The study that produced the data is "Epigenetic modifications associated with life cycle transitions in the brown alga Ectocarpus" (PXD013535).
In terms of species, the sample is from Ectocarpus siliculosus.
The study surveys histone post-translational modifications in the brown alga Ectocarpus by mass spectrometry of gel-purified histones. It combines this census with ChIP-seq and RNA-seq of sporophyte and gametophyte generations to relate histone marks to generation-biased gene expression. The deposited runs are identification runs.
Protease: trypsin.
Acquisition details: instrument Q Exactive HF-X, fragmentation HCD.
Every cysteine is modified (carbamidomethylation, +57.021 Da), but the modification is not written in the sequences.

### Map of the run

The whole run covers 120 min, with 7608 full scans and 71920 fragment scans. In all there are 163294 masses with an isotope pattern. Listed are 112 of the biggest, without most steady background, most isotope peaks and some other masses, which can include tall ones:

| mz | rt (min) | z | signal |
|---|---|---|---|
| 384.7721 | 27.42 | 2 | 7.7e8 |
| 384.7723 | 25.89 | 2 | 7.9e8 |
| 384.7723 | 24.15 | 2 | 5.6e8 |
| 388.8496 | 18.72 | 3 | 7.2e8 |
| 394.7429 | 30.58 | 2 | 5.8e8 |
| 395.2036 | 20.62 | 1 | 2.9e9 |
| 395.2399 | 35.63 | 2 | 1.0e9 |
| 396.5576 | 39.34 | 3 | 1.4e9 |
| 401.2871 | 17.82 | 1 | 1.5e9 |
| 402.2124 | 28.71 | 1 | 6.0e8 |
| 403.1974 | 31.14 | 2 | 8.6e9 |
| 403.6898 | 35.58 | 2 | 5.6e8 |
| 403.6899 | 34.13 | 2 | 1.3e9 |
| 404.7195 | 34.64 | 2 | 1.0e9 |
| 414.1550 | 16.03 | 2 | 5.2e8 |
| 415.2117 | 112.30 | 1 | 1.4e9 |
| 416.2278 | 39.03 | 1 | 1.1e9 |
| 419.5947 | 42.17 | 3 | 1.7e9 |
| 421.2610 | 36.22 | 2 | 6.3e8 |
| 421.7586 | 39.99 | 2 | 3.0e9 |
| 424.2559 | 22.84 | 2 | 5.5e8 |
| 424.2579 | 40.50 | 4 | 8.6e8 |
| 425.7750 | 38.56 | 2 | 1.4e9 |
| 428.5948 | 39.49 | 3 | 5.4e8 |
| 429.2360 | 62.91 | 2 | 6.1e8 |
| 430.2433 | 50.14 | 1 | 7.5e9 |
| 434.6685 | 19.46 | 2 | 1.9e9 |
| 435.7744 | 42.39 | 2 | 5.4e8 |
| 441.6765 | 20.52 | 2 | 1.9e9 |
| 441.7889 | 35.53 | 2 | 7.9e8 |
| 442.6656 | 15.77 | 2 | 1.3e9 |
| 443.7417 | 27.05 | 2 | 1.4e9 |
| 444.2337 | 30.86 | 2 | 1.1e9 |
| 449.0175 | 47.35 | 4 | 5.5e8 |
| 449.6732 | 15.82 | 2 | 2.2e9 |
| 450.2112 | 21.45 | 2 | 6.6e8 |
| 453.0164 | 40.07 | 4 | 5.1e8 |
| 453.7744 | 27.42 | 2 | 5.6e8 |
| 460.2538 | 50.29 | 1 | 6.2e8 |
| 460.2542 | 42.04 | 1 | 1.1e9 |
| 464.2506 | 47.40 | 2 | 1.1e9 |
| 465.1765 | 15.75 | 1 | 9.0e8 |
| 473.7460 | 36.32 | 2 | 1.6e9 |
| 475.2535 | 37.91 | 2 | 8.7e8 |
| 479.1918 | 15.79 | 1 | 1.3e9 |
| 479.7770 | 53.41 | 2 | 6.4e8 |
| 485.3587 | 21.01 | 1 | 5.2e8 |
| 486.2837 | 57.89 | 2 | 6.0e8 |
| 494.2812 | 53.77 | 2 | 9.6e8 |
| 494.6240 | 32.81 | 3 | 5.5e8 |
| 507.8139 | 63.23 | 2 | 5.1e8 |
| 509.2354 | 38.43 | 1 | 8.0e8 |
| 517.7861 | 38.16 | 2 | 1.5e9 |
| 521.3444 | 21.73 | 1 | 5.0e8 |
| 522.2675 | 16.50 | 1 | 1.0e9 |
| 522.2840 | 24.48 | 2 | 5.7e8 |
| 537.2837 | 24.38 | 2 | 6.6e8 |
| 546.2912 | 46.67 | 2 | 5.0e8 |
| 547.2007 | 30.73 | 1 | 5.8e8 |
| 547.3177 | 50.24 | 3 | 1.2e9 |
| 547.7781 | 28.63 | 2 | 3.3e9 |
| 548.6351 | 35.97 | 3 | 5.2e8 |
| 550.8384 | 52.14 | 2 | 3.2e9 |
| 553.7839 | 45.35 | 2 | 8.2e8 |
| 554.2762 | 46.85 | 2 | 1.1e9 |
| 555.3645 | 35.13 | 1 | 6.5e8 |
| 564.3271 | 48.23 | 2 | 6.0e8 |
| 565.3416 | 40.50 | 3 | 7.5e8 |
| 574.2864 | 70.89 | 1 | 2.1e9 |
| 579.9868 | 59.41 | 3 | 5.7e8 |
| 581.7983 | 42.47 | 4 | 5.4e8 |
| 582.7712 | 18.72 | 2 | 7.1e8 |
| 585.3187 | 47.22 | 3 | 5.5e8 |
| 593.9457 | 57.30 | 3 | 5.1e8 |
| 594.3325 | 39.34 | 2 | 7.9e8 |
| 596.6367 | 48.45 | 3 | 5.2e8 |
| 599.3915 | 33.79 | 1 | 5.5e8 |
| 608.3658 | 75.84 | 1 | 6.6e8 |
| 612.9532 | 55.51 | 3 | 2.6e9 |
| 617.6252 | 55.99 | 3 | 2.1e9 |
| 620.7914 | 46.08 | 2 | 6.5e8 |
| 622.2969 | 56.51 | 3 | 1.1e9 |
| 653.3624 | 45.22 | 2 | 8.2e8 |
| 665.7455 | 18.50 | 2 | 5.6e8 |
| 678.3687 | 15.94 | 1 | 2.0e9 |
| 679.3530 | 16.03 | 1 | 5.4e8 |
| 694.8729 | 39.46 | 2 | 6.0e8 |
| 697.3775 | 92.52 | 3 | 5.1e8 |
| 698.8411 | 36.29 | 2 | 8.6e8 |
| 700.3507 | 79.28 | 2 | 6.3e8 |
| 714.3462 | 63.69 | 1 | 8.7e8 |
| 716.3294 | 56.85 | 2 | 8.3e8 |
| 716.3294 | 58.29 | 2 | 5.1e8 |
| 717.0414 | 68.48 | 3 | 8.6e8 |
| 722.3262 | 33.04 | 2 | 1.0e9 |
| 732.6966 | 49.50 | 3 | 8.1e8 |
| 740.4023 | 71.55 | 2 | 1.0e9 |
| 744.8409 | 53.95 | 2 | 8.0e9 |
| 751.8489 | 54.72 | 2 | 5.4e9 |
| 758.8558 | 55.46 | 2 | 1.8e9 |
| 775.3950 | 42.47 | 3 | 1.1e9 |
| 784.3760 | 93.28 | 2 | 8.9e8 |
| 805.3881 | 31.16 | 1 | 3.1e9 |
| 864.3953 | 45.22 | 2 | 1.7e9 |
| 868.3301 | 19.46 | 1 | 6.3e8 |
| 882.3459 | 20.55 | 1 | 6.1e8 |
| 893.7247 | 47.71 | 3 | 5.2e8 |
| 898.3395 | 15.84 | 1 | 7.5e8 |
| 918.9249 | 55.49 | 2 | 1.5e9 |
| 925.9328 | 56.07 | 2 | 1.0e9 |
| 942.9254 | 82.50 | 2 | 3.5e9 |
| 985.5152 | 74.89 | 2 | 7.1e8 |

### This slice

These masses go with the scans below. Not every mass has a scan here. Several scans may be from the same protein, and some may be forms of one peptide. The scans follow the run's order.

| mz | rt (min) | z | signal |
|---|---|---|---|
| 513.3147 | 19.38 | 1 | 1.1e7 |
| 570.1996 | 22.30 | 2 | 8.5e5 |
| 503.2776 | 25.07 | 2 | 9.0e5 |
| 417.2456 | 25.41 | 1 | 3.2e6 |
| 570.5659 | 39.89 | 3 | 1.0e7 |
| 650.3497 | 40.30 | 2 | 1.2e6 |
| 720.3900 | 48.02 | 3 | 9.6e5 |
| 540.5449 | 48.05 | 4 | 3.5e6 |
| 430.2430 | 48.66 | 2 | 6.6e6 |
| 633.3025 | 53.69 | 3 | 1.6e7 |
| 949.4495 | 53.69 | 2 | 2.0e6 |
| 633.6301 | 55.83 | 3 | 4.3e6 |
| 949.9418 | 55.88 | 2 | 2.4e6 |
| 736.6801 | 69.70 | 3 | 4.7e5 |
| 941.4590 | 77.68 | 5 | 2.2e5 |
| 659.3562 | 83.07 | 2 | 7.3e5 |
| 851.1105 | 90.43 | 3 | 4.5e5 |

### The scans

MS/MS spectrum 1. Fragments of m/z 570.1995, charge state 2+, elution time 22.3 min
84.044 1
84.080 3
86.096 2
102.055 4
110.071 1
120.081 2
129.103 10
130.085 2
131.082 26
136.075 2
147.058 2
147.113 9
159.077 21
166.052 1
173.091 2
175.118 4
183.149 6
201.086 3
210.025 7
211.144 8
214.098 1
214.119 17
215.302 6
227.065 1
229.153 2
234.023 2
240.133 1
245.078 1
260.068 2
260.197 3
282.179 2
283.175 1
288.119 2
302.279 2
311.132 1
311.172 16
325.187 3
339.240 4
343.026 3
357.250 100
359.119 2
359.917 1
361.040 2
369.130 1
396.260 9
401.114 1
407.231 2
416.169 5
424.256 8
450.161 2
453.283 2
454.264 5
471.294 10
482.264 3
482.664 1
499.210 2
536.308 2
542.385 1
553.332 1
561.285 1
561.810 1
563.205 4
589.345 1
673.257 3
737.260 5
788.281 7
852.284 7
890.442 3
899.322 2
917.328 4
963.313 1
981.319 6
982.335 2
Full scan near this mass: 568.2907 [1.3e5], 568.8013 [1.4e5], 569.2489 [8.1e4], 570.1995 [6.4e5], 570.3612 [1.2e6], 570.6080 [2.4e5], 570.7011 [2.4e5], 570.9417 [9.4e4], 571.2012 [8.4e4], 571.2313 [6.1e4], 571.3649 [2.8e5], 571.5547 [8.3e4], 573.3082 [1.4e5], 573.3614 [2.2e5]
Ions assigned: no ion series assigned
Shortlist: no confident match

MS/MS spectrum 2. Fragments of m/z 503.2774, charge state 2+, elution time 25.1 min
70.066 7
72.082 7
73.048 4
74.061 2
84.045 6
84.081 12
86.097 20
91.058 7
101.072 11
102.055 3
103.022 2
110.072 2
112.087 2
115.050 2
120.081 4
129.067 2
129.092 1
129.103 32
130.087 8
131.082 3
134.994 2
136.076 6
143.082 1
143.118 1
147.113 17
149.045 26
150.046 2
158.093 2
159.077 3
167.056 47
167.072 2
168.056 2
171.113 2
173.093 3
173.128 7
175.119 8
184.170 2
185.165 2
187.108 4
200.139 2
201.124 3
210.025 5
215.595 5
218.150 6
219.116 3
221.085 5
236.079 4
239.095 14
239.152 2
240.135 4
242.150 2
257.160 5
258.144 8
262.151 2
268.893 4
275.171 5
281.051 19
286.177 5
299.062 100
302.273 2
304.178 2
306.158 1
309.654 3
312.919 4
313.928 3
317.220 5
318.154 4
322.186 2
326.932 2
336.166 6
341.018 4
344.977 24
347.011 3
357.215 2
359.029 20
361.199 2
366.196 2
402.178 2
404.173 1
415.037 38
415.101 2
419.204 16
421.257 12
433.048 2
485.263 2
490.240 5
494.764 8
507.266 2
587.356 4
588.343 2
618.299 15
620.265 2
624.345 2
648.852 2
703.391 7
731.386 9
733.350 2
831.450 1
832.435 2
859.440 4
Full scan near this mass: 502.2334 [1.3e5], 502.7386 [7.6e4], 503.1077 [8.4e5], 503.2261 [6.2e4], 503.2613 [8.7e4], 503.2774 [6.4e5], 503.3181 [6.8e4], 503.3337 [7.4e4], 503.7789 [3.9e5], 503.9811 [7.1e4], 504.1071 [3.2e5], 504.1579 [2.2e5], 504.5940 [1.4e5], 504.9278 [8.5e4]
Ions assigned: 147.113 y1 +K; 275.171 y2 +Q; 587.356 y5 +AQL; 304.178 b2 +RF; 419.204 b3 +N[+0.9840]; 490.240 b4 +A; 618.299 b5 +Q; 309.654 b5^2; 731.386 b6 +L; 366.196 b6^2; 859.440 b7 +Q; 129.103 y1-H2O; 130.087 y1-NH3; 257.160 y2-H2O; 258.144 y2-NH3; 402.178 b3-NH3; 703.391 a6; 831.450 a7; 494.764 prec-NH3^2; 84.045 Q-NH3 immonium; 84.081 K-NH3 immonium; 86.097 L/I immonium; 101.072 Q immonium; 112.087 R-NH3 immonium; 120.081 F immonium
Shortlist: {"RFN[+0.9840]AQLQK": "firm, 99%"}
From: NADH dehydrogenase [ubiquinone] 1 alpha subcomplex subunit 13 (Esi_0035_0036, D7FYS9)

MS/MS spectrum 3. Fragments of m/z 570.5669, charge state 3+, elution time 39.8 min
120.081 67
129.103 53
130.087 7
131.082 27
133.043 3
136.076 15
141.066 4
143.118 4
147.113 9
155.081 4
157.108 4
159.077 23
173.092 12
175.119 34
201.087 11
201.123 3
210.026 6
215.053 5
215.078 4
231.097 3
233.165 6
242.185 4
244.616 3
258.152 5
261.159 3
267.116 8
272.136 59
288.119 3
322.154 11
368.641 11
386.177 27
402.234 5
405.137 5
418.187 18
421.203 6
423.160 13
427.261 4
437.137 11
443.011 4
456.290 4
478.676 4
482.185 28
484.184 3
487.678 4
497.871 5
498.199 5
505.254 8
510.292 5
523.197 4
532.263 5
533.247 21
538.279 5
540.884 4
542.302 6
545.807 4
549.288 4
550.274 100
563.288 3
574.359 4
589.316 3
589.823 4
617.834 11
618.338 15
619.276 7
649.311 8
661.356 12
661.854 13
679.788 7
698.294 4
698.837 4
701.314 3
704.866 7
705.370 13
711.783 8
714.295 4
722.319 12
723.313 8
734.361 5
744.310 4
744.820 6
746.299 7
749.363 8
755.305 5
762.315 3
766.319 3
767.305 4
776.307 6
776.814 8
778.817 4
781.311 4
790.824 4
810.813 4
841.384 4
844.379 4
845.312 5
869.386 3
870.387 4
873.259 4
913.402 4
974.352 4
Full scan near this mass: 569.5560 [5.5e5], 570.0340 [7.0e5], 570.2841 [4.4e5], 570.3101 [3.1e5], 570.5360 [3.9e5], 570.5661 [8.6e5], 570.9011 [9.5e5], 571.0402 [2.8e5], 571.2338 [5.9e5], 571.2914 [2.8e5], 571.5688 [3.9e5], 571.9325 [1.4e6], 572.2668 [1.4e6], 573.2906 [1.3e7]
Ions assigned: no ion series assigned
Shortlist: unidentified

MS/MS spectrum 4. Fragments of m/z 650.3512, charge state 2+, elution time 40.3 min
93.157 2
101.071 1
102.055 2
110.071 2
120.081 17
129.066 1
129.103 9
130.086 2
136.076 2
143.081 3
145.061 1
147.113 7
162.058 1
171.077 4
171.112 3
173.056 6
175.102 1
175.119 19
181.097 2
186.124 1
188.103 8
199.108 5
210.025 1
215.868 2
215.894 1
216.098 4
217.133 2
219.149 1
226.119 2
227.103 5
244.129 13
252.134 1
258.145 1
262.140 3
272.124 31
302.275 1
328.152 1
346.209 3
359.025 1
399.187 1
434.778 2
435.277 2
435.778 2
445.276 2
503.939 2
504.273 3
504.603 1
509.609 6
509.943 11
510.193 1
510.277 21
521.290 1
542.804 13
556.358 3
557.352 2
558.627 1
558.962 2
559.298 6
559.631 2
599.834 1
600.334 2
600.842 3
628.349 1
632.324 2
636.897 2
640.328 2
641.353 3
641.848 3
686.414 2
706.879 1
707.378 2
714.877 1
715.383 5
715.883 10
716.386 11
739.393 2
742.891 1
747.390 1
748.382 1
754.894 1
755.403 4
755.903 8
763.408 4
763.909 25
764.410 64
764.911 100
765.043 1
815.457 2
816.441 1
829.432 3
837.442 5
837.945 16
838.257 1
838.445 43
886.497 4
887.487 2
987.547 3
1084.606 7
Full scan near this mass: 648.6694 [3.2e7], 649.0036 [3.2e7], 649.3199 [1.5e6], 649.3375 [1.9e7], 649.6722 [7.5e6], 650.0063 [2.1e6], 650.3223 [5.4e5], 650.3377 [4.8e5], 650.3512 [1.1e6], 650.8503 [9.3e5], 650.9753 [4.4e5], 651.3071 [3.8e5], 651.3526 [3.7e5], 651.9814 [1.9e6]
Ions assigned: 147.113 y1 +K; 346.209 y3 +AQ; 445.276 y4 +V; 686.414 y6 +QL; 815.457 y7 +E; 886.497 y8 +A; 987.547 y9 +T; 1084.606 y10 +P; 542.804 y10^2; 216.098 b2 +NT; 129.103 y1-H2O; 130.086 y1-NH3; 258.145 y2-NH3; 188.103 a2; 101.071 Q immonium; 102.055 E immonium
Shortlist: {"NTPTAEQLVAQK": "good, 90%"}
From: Probable fusion protein (Esi_0017_0155, D7FMN7)

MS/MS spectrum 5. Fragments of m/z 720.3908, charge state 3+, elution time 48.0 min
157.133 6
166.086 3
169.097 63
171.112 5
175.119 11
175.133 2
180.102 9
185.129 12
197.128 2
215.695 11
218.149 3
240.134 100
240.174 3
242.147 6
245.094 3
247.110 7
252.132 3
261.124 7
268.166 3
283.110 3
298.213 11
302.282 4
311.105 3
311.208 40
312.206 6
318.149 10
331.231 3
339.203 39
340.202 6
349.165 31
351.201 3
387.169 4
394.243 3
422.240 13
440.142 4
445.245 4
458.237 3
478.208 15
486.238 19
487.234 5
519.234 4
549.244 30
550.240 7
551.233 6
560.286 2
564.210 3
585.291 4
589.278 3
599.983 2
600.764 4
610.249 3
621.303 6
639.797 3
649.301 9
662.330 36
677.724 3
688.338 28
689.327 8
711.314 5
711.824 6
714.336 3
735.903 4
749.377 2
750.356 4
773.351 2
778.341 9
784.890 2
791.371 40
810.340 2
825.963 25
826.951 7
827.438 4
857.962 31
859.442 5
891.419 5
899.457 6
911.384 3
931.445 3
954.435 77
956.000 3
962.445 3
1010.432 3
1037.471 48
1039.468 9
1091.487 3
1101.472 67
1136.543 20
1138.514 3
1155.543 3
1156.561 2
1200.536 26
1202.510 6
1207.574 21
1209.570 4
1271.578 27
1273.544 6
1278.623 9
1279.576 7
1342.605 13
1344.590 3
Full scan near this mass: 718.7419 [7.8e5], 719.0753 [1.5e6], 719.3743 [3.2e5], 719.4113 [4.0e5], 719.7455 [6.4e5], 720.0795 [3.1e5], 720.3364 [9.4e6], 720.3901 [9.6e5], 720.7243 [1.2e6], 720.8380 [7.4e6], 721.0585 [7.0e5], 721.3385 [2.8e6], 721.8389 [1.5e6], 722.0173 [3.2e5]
Ions assigned: 218.149 y2 +AK; 331.231 y3 +L; 735.903 y13^2; 857.962 y15^2 +PM[+15.9949]; 185.129 b2 +IA; 298.213 b3 +L; 445.245 b4 +M[+15.9949]; 689.327 b6 +PM[+15.9949]; 825.963 y15-CH4SO^2; 157.133 a2
Shortlist: {"IALM[+15.9949]PM[+15.9949]LQAEEDRKAVLAK": "good, 90%"}
From: NADH dehydrogenase [ubiquinone] 1 alpha subcomplex subunit 13 (Esi_0035_0036, D7FYS9)

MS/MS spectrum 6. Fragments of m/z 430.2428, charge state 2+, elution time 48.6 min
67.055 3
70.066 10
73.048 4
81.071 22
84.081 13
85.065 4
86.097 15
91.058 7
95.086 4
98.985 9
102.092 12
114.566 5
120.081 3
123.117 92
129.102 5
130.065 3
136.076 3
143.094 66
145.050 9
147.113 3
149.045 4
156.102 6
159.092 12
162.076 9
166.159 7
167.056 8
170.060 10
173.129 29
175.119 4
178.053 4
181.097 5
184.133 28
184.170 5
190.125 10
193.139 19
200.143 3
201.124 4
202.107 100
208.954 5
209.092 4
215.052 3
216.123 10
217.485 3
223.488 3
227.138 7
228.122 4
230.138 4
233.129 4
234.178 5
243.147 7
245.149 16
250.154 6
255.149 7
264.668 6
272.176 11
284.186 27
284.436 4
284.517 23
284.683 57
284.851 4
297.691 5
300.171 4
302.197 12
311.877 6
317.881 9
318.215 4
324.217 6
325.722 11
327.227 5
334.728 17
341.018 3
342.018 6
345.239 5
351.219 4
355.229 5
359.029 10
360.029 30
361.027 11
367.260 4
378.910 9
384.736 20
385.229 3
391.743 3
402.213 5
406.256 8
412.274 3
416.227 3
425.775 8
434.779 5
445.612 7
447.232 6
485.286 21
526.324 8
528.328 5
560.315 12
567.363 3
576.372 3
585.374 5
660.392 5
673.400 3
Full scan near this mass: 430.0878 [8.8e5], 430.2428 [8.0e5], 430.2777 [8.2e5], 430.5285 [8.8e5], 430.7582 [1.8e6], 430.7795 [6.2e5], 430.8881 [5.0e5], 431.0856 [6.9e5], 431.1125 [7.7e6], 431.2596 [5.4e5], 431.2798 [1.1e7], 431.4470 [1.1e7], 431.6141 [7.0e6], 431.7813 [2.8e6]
Ions assigned: 175.119 y1 +R; 447.232 y4 +SAN; 560.315 y5 +L; 673.400 y6 +L; 300.171 b2 +WL; 272.176 a2; 86.097 L/I immonium; 159.092 W immonium
Shortlist: {"WLLSANR": "tentative, 45%", "none of these": "tentative, 55%"}
From: PARP catalytic domain-containing protein (Esi_0278_0034, D7FUS3), if the peptide is right

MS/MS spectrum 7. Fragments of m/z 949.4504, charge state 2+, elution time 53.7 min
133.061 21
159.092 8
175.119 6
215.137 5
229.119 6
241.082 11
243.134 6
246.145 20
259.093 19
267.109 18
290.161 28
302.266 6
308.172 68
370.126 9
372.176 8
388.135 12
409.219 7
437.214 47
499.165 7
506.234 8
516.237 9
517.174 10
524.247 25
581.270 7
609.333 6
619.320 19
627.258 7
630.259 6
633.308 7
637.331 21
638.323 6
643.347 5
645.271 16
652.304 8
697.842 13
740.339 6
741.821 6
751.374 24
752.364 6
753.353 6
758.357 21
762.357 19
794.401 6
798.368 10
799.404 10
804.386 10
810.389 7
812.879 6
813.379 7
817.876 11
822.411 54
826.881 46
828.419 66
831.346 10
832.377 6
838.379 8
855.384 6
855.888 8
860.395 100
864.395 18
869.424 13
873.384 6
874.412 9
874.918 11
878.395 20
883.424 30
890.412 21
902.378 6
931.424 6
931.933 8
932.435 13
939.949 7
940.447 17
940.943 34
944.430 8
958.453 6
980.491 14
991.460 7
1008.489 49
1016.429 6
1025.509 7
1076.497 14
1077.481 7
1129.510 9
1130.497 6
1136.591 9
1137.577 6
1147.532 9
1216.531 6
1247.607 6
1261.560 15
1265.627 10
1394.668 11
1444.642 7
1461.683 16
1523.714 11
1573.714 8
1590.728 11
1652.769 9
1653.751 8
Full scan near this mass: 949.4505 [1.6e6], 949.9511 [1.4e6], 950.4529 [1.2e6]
Ions assigned: 133.061 y1 +N; 246.145 y2 +L; 890.412 y7; 1076.497 y8 +W; 1147.532 y9 +A; 1261.560 y10 +N; 1461.683 y12 +SL; 1590.728 y13 +E; 864.395 y14^2 +H; 308.172 b3 +GLH; 437.214 b4 +E; 524.247 b5 +S; 637.331 b6 +L; 751.374 b7 +N; 822.411 b8 +A; 1008.489 b9 +W; 1136.591 b10 +K; 1265.627 b11 +E; 1394.668 b12 +E; 697.842 b12^2; 1523.714 b13 +E; 762.357 b13^2; 1652.769 b14 +E; 826.881 b14^2; 883.424 b15^2 +L; 229.119 y2-NH3; 873.384 y7-NH3; 1129.510 y9-H2O; 1130.497 y9-NH3; 1573.714 y13-NH3; 855.888 y14-NH3^2; 290.161 b3-H2O; 506.234 b5-H2O; 619.320 b6-H2O; 991.460 b9-NH3; 1247.607 b11-H2O; 753.353 b13-H2O^2; 817.876 b14-H2O^2; 874.412 b15-H2O^2; 874.918 b15-NH3^2; 409.219 a4; 609.333 a6; 980.491 a9; 940.447 prec-H2O^2; 940.943 prec-NH3^2; 241.082 internal EE-H2O; 243.134 internal EL; 259.093 internal EE; 267.109 internal HE; 370.126 internal EEE-H2O; 372.176 internal EEL; 388.135 internal EEE; 517.174 internal EEEE; 159.092 W immonium
Shortlist: {"GLHESLNAWKEEEELN": "firm, 99%"}
From: NADH dehydrogenase [ubiquinone] 1 alpha subcomplex subunit 13 (Esi_0035_0036, D7FYS9)

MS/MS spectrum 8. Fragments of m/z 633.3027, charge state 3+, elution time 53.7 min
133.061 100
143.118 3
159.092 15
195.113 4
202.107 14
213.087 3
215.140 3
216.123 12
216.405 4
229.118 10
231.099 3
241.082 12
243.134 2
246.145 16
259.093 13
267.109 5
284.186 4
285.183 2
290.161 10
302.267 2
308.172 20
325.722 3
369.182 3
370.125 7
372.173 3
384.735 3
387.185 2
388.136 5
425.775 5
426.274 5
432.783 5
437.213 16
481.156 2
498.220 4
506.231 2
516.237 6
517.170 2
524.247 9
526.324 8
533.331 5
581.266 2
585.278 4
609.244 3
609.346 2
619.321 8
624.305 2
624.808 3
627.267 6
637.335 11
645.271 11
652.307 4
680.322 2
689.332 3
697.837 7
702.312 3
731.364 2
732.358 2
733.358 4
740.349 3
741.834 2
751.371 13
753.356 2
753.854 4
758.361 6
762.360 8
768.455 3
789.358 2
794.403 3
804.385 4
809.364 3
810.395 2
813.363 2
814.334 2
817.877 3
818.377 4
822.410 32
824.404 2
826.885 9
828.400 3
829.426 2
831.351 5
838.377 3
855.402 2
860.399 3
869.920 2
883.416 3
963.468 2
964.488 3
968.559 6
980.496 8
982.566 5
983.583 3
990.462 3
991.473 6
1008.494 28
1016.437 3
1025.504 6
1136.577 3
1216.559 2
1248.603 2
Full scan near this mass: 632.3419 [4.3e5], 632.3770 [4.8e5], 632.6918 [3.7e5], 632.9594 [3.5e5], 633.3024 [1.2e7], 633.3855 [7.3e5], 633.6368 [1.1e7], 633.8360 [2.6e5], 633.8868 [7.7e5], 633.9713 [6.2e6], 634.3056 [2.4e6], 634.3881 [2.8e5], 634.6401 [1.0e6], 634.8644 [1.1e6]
The same neutral mass as scan 7, in a different charge state and at about the same time. Shared peaks include scan 7's b9, b10, b12^2, b13^2, b14^2, b15^2, y1 and y2.
Ions assigned: 133.061 y1 +N; 246.145 y2 +L; 308.172 b3 +GLH; 437.213 b4 +E; 524.247 b5 +S; 637.335 b6 +L; 751.371 b7 +N; 822.410 b8 +A; 1008.494 b9 +W; 1136.577 b10 +K; 697.837 b12^2 +EE; 762.360 b13^2 +E; 826.885 b14^2 +E; 883.416 b15^2 +L; 229.118 y2-NH3; 855.402 y14-H2O^2; 290.161 b3-H2O; 506.231 b5-H2O; 619.321 b6-H2O; 733.358 b7-H2O; 991.473 b9-NH3; 1248.603 b11-NH3; 624.305 b11-H2O^2; 624.808 b11-NH3^2; 689.332 b12-NH3^2; 753.356 b13-H2O^2; 753.854 b13-NH3^2; 817.877 b14-H2O^2; 818.377 b14-NH3^2; 143.118 a2; 980.496 a9; 215.140 internal EL-CO; 231.099 internal EE-CO; 241.082 internal EE-H2O; 243.134 internal EL; 259.093 internal EE; 267.109 internal HE; 370.125 internal EEE-H2O; 387.185 internal KEE; 388.136 internal EEE; 159.092 W immonium
Shortlist: {"GLHESLNAWKEEEELN": "firm, 99%"}
From: NADH dehydrogenase [ubiquinone] 1 alpha subcomplex subunit 13 (Esi_0035_0036, D7FYS9)

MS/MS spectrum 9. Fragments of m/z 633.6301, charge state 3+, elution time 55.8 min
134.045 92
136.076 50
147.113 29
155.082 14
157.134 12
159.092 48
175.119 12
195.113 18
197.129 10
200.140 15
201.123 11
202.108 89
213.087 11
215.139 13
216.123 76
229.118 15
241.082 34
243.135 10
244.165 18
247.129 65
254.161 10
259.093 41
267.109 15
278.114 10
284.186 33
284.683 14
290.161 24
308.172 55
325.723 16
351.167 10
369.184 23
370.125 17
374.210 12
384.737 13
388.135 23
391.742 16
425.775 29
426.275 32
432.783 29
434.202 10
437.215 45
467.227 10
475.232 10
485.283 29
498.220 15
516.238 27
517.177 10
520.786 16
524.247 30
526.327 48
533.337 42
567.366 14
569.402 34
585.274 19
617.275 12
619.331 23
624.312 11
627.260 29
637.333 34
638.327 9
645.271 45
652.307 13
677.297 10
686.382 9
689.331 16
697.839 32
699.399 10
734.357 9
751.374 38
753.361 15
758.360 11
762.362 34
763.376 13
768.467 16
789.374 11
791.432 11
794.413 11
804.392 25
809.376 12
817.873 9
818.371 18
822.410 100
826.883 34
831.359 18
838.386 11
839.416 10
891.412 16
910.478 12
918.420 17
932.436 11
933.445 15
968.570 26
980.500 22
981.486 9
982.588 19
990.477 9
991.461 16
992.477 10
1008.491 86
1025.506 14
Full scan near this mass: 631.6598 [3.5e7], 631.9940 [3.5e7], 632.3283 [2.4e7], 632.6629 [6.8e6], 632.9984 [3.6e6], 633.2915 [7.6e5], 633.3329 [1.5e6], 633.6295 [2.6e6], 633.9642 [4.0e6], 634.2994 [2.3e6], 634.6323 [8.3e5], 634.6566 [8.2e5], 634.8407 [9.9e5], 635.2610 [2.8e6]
Relative to scan 8, this peptide measures about 0.98 Da heavier. Shared peaks include scan 8's b5, b6, b7, b8, b9, b12^2, b13^2 and b14^2. Shifted by that mass: scan 8's y1 to 134.045, y2 to 247.129.
Ions assigned: 134.045 y1 +N[+0.9840]; 247.129 y2 +L; 308.172 b3 +GLH; 437.215 b4 +E; 524.247 b5 +S; 637.333 b6 +L; 751.374 b7 +N; 822.410 b8 +A; 1008.491 b9 +W; 697.839 b12^2 +KEE; 762.362 b13^2 +E; 826.883 b14^2 +E; 229.118 y2-H2O; 290.161 b3-H2O; 990.477 b9-H2O; 991.461 b9-NH3; 624.312 b11-H2O^2; 689.331 b12-NH3^2; 753.361 b13-H2O^2; 817.873 b14-H2O^2; 818.371 b14-NH3^2; 794.413 a8; 980.500 a9; 370.125 internal EEE-H2O; 388.135 internal EEE; 467.227 internal LHES; 517.177 internal EEEE; 159.092 W immonium
Shortlist: {"GLHESLNAWKEEEELN[+0.9840]": "firm, 99%"}
From: NADH dehydrogenase [ubiquinone] 1 alpha subcomplex subunit 13 (Esi_0035_0036, D7FYS9)

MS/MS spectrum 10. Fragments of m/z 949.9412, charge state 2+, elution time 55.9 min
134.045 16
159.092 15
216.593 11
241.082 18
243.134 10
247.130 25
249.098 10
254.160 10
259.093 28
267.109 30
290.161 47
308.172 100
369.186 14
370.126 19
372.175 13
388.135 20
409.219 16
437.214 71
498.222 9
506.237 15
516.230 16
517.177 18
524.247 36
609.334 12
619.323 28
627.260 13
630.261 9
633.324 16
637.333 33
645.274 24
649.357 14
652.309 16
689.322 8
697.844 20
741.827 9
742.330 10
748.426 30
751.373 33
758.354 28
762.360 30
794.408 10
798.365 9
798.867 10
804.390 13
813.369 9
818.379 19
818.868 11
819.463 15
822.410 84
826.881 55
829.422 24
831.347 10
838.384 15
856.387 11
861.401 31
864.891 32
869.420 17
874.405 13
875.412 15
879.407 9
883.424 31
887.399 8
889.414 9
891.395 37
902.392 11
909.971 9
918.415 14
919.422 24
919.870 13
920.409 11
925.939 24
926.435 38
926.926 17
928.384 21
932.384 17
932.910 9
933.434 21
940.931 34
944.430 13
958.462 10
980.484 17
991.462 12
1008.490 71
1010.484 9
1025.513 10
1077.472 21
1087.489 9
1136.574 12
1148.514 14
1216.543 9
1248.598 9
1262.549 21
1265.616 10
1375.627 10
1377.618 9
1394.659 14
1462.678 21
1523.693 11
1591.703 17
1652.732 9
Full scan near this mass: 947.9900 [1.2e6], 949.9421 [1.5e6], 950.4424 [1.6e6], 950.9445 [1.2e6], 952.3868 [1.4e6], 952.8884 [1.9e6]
The same neutral mass as scan 9, in a different charge state and at about the same time. Recurring here: scan 9's b7, b8, b9, b12^2, b13^2, b14^2, y1 and y2.
Ions assigned: 134.045 y1 +N[+0.9840]; 247.130 y2 +L; 891.395 y7; 1077.472 y8 +W; 1148.514 y9 +A; 1262.549 y10 +N; 1375.627 y11 +L; 1462.678 y12 +S; 1591.703 y13 +E; 864.891 y14^2 +H; 308.172 b3 +GLH; 437.214 b4 +E; 524.247 b5 +S; 637.333 b6 +L; 751.373 b7 +N; 822.410 b8 +A; 1008.490 b9 +W; 1136.574 b10 +K; 1265.616 b11 +E; 633.324 b11^2; 1394.659 b12 +E; 697.844 b12^2; 1523.693 b13 +E; 762.360 b13^2; 1652.732 b14 +E; 826.881 b14^2; 883.424 b15^2 +L; 856.387 y14-NH3^2; 290.161 b3-H2O; 506.237 b5-H2O; 619.323 b6-H2O; 804.390 b8-H2O; 991.462 b9-NH3; 1248.598 b11-NH3; 689.322 b12-NH3^2; 818.379 b14-NH3^2; 874.405 b15-H2O^2; 409.219 a4; 609.334 a6; 940.931 prec-H2O^2; 241.082 internal EE-H2O; 243.134 internal EL; 249.098 internal HE-H2O; 259.093 internal EE; 267.109 internal HE; 370.126 internal EEE-H2O; 372.175 internal EEL; 388.135 internal EEE; 516.230 internal KEEE; 517.177 internal EEEE; 159.092 W immonium
Shortlist: {"GLHESLNAWKEEEELN[+0.9840]": "firm, 99%"}
From: NADH dehydrogenase [ubiquinone] 1 alpha subcomplex subunit 13 (Esi_0035_0036, D7FYS9)

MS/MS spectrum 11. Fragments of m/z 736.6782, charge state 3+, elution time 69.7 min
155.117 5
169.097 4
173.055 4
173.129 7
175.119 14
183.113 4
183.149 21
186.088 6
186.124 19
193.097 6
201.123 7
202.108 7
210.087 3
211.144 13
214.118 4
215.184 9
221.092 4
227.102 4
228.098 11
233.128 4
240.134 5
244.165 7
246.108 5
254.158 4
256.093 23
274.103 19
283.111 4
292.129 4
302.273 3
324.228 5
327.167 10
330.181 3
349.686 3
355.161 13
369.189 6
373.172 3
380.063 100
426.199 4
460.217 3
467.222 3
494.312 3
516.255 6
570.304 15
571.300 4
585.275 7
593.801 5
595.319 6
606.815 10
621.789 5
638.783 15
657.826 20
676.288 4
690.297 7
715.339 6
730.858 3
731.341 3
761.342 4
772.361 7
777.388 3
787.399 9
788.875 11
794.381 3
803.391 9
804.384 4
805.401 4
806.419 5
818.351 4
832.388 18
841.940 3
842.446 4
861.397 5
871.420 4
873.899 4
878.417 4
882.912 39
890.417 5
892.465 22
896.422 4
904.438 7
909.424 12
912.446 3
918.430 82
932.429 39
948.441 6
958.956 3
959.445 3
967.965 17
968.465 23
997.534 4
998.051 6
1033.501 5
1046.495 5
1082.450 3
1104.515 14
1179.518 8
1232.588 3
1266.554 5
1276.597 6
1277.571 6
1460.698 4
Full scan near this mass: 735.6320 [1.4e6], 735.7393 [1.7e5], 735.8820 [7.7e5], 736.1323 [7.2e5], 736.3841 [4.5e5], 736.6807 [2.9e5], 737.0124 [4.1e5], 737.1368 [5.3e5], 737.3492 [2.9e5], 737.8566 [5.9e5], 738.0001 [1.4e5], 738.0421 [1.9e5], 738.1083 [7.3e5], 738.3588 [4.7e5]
Ions assigned: 175.119 y1 +R; 570.304 y4 +FTF; 772.361 y6 +SD; 657.826 y11^2; 715.339 y12^2 +D; 788.875 y13^2 +F; 832.388 y14^2 +S; 882.912 y15^2 +T; 918.430 y16^2 +A; 967.965 y17^2 +V; 173.055 b2 +DG; 274.103 b3 +T; 373.172 b4 +V; 873.899 y15-H2O^2; 909.424 y16-H2O^2; 958.956 y17-H2O^2; 959.445 y17-NH3^2; 256.093 b3-H2O; 355.161 b4-H2O; 426.199 b5-H2O; 761.342 b8-H2O; 246.108 a3; 1104.515 prec^2; 968.465 y17^2 13C
Shortlist: {"DGTVATSFDGRETVSDFTFR": "firm, 99%"}
From: Plastid lipid-associated protein/fibrillin conserved domain-containing protein (Esi_0297_0037, D7FVP9)

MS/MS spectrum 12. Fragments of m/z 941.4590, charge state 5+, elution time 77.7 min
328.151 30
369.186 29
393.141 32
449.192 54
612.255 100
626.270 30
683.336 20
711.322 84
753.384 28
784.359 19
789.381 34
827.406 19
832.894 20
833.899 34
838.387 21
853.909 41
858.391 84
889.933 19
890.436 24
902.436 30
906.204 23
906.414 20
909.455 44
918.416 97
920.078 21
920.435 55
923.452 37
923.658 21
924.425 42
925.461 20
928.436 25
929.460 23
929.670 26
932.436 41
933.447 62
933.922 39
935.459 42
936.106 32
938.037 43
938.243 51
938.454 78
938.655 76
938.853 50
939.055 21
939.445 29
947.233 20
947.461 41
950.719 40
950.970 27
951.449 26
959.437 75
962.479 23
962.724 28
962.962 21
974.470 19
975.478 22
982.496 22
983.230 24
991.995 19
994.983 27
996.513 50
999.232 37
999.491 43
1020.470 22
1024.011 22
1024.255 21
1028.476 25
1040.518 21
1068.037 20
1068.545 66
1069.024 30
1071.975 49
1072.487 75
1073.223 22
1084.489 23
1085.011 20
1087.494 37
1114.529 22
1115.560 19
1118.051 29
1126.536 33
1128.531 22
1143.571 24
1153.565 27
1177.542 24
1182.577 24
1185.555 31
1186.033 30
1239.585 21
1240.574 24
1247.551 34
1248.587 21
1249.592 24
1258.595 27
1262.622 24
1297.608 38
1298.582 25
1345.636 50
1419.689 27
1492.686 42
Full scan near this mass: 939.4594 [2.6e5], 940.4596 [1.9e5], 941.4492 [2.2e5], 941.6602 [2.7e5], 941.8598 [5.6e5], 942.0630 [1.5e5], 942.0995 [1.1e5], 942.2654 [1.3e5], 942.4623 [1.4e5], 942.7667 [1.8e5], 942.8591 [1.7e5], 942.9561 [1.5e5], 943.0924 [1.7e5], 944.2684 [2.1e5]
Ions assigned: no ion series assigned
Shortlist: no reliable match

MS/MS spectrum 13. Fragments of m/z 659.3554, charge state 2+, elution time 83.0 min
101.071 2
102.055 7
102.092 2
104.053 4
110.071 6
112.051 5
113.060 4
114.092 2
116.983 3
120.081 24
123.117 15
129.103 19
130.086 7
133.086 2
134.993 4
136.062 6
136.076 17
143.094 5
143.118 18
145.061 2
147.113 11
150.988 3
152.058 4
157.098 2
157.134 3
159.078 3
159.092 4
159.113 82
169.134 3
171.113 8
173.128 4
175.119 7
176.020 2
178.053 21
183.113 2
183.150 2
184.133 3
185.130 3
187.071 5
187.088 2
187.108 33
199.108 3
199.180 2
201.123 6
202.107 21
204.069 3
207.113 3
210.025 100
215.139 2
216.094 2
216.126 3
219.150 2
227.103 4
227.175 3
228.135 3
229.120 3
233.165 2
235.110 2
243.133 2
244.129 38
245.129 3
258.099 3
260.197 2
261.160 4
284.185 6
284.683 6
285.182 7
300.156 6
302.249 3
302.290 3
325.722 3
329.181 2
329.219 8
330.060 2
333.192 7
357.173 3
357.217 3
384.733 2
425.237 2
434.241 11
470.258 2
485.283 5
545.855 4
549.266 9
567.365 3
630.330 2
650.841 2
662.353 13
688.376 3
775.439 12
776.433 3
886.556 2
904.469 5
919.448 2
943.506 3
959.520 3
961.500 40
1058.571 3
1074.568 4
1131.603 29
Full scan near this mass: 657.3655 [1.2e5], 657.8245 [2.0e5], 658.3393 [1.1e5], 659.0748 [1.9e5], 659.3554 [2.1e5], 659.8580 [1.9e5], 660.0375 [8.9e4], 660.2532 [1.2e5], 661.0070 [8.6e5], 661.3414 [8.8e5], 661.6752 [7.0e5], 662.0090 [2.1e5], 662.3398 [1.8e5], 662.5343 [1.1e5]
Ions assigned: 147.113 y1 +K; 333.192 y2 +W; 434.241 y3 +T; 549.266 y4 +D; 662.353 y5 +L; 775.439 y6 +I; 904.469 y7 +E; 961.500 y8 +G; 1131.603 y10 +GL; 187.108 b2 +SV; 244.129 b3 +G; 357.217 b4 +L; 129.103 y1-H2O; 130.086 y1-NH3; 159.113 a2; 329.219 a4; 650.841 prec-NH3^2; 228.135 internal GLG; 300.156 internal LGE; 102.055 E immonium; 159.092 W immonium
Shortlist: {"SVGLGEILDTWK": "firm, 99%"}
From: Plastid lipid-associated protein/fibrillin conserved domain-containing protein (Esi_0297_0037, D7FVP9)

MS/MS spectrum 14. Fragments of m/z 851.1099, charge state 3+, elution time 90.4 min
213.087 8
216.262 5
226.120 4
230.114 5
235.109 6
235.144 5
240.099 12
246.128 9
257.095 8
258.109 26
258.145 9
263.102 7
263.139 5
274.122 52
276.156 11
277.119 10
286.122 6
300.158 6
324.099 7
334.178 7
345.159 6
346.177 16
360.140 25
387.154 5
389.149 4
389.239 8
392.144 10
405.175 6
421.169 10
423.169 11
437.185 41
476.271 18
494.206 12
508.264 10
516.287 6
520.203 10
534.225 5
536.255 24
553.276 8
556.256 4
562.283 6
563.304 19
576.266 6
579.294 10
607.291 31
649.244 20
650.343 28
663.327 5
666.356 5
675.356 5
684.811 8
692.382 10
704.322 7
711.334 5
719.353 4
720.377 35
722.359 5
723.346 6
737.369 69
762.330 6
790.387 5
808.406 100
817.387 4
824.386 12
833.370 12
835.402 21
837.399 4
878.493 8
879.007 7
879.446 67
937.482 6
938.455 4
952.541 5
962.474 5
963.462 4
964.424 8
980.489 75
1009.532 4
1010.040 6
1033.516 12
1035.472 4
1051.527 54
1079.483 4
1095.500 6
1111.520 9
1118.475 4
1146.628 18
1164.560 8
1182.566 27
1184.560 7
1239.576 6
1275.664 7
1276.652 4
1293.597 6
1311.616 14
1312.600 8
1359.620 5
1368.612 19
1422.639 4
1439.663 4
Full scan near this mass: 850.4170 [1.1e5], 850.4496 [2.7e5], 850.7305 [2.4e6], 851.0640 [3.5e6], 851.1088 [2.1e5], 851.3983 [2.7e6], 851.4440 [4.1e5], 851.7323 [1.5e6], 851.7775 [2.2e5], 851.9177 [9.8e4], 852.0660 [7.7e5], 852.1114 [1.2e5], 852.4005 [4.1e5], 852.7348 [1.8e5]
Ions assigned: 553.276 y5; 666.356 y6 +I; 1146.628 y12; 1275.664 y13 +E; 878.493 y18^2; 1009.532 y20^2 +DF; 421.169 b4; 964.424 b9; 1276.652 b12 +IAK; 516.287 y11-H2O^2; 1010.040 y20^2 13C
Shortlist: {"TGFDIDFPAIAKEPAVAAAIGYTGR": "good, 90%"}
From: Acyl-coenzyme A thioesterase THEM4 (Esi_0041_0043, D8LMS8)

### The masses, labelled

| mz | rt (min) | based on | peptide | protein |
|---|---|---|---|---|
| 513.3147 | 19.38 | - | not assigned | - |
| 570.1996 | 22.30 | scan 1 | not assigned | - |
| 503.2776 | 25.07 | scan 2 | RFN[+0.9840]AQLQK | NADH dehydrogenase [ubiquinone] 1 alpha subcomplex subunit 13 (D7FYS9) |
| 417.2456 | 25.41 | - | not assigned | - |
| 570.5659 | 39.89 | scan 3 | not assigned | - |
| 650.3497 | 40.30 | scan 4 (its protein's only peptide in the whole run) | NTPTAEQLVAQK | Probable fusion protein (D7FMN7) (rests on one peptide) |
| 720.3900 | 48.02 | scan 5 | IALM[+15.9949]PM[+15.9949]LQAEEDRKAVLAK | NADH dehydrogenase [ubiquinone] 1 alpha subcomplex subunit 13 (D7FYS9) |
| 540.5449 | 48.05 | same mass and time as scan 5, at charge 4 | IALM[+15.9949]PM[+15.9949]LQAEEDRKAVLAK | NADH dehydrogenase [ubiquinone] 1 alpha subcomplex subunit 13 (D7FYS9) |
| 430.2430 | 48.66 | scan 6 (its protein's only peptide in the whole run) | WLLSANR (only a guess) | PARP catalytic domain-containing protein (D7FUS3), if the peptide is right (rests on one peptide) |
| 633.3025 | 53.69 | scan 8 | GLHESLNAWKEEEELN | NADH dehydrogenase [ubiquinone] 1 alpha subcomplex subunit 13 (D7FYS9) |
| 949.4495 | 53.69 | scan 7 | GLHESLNAWKEEEELN | NADH dehydrogenase [ubiquinone] 1 alpha subcomplex subunit 13 (D7FYS9) |
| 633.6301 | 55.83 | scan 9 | GLHESLNAWKEEEELN[+0.9840] | NADH dehydrogenase [ubiquinone] 1 alpha subcomplex subunit 13 (D7FYS9) |
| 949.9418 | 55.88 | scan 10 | GLHESLNAWKEEEELN[+0.9840] | NADH dehydrogenase [ubiquinone] 1 alpha subcomplex subunit 13 (D7FYS9) |
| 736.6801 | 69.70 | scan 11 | DGTVATSFDGRETVSDFTFR | Plastid lipid-associated protein/fibrillin conserved domain-containing protein (D7FVP9) |
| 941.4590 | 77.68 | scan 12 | not assigned | - |
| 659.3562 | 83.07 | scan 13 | SVGLGEILDTWK | Plastid lipid-associated protein/fibrillin conserved domain-containing protein (D7FVP9) |
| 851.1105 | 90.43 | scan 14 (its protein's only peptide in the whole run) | TGFDIDFPAIAKEPAVAAAIGYTGR | Acyl-coenzyme A thioesterase THEM4 (D8LMS8) (rests on one peptide) |

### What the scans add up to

- Scans 2, 5, 7, 8, 9 and 10: 3 peptides of NADH dehydrogenase [ubiquinone] 1 alpha subcomplex subunit 13 (Esi_0035_0036, D7FYS9). These scans cover residues 74-116 of its 116 residues.
- Scans 11 and 13: 2 peptides of Plastid lipid-associated protein/fibrillin conserved domain-containing protein (Esi_0297_0037, D7FVP9). These scans cover residues 273-284 and 308-327 of its 493 residues.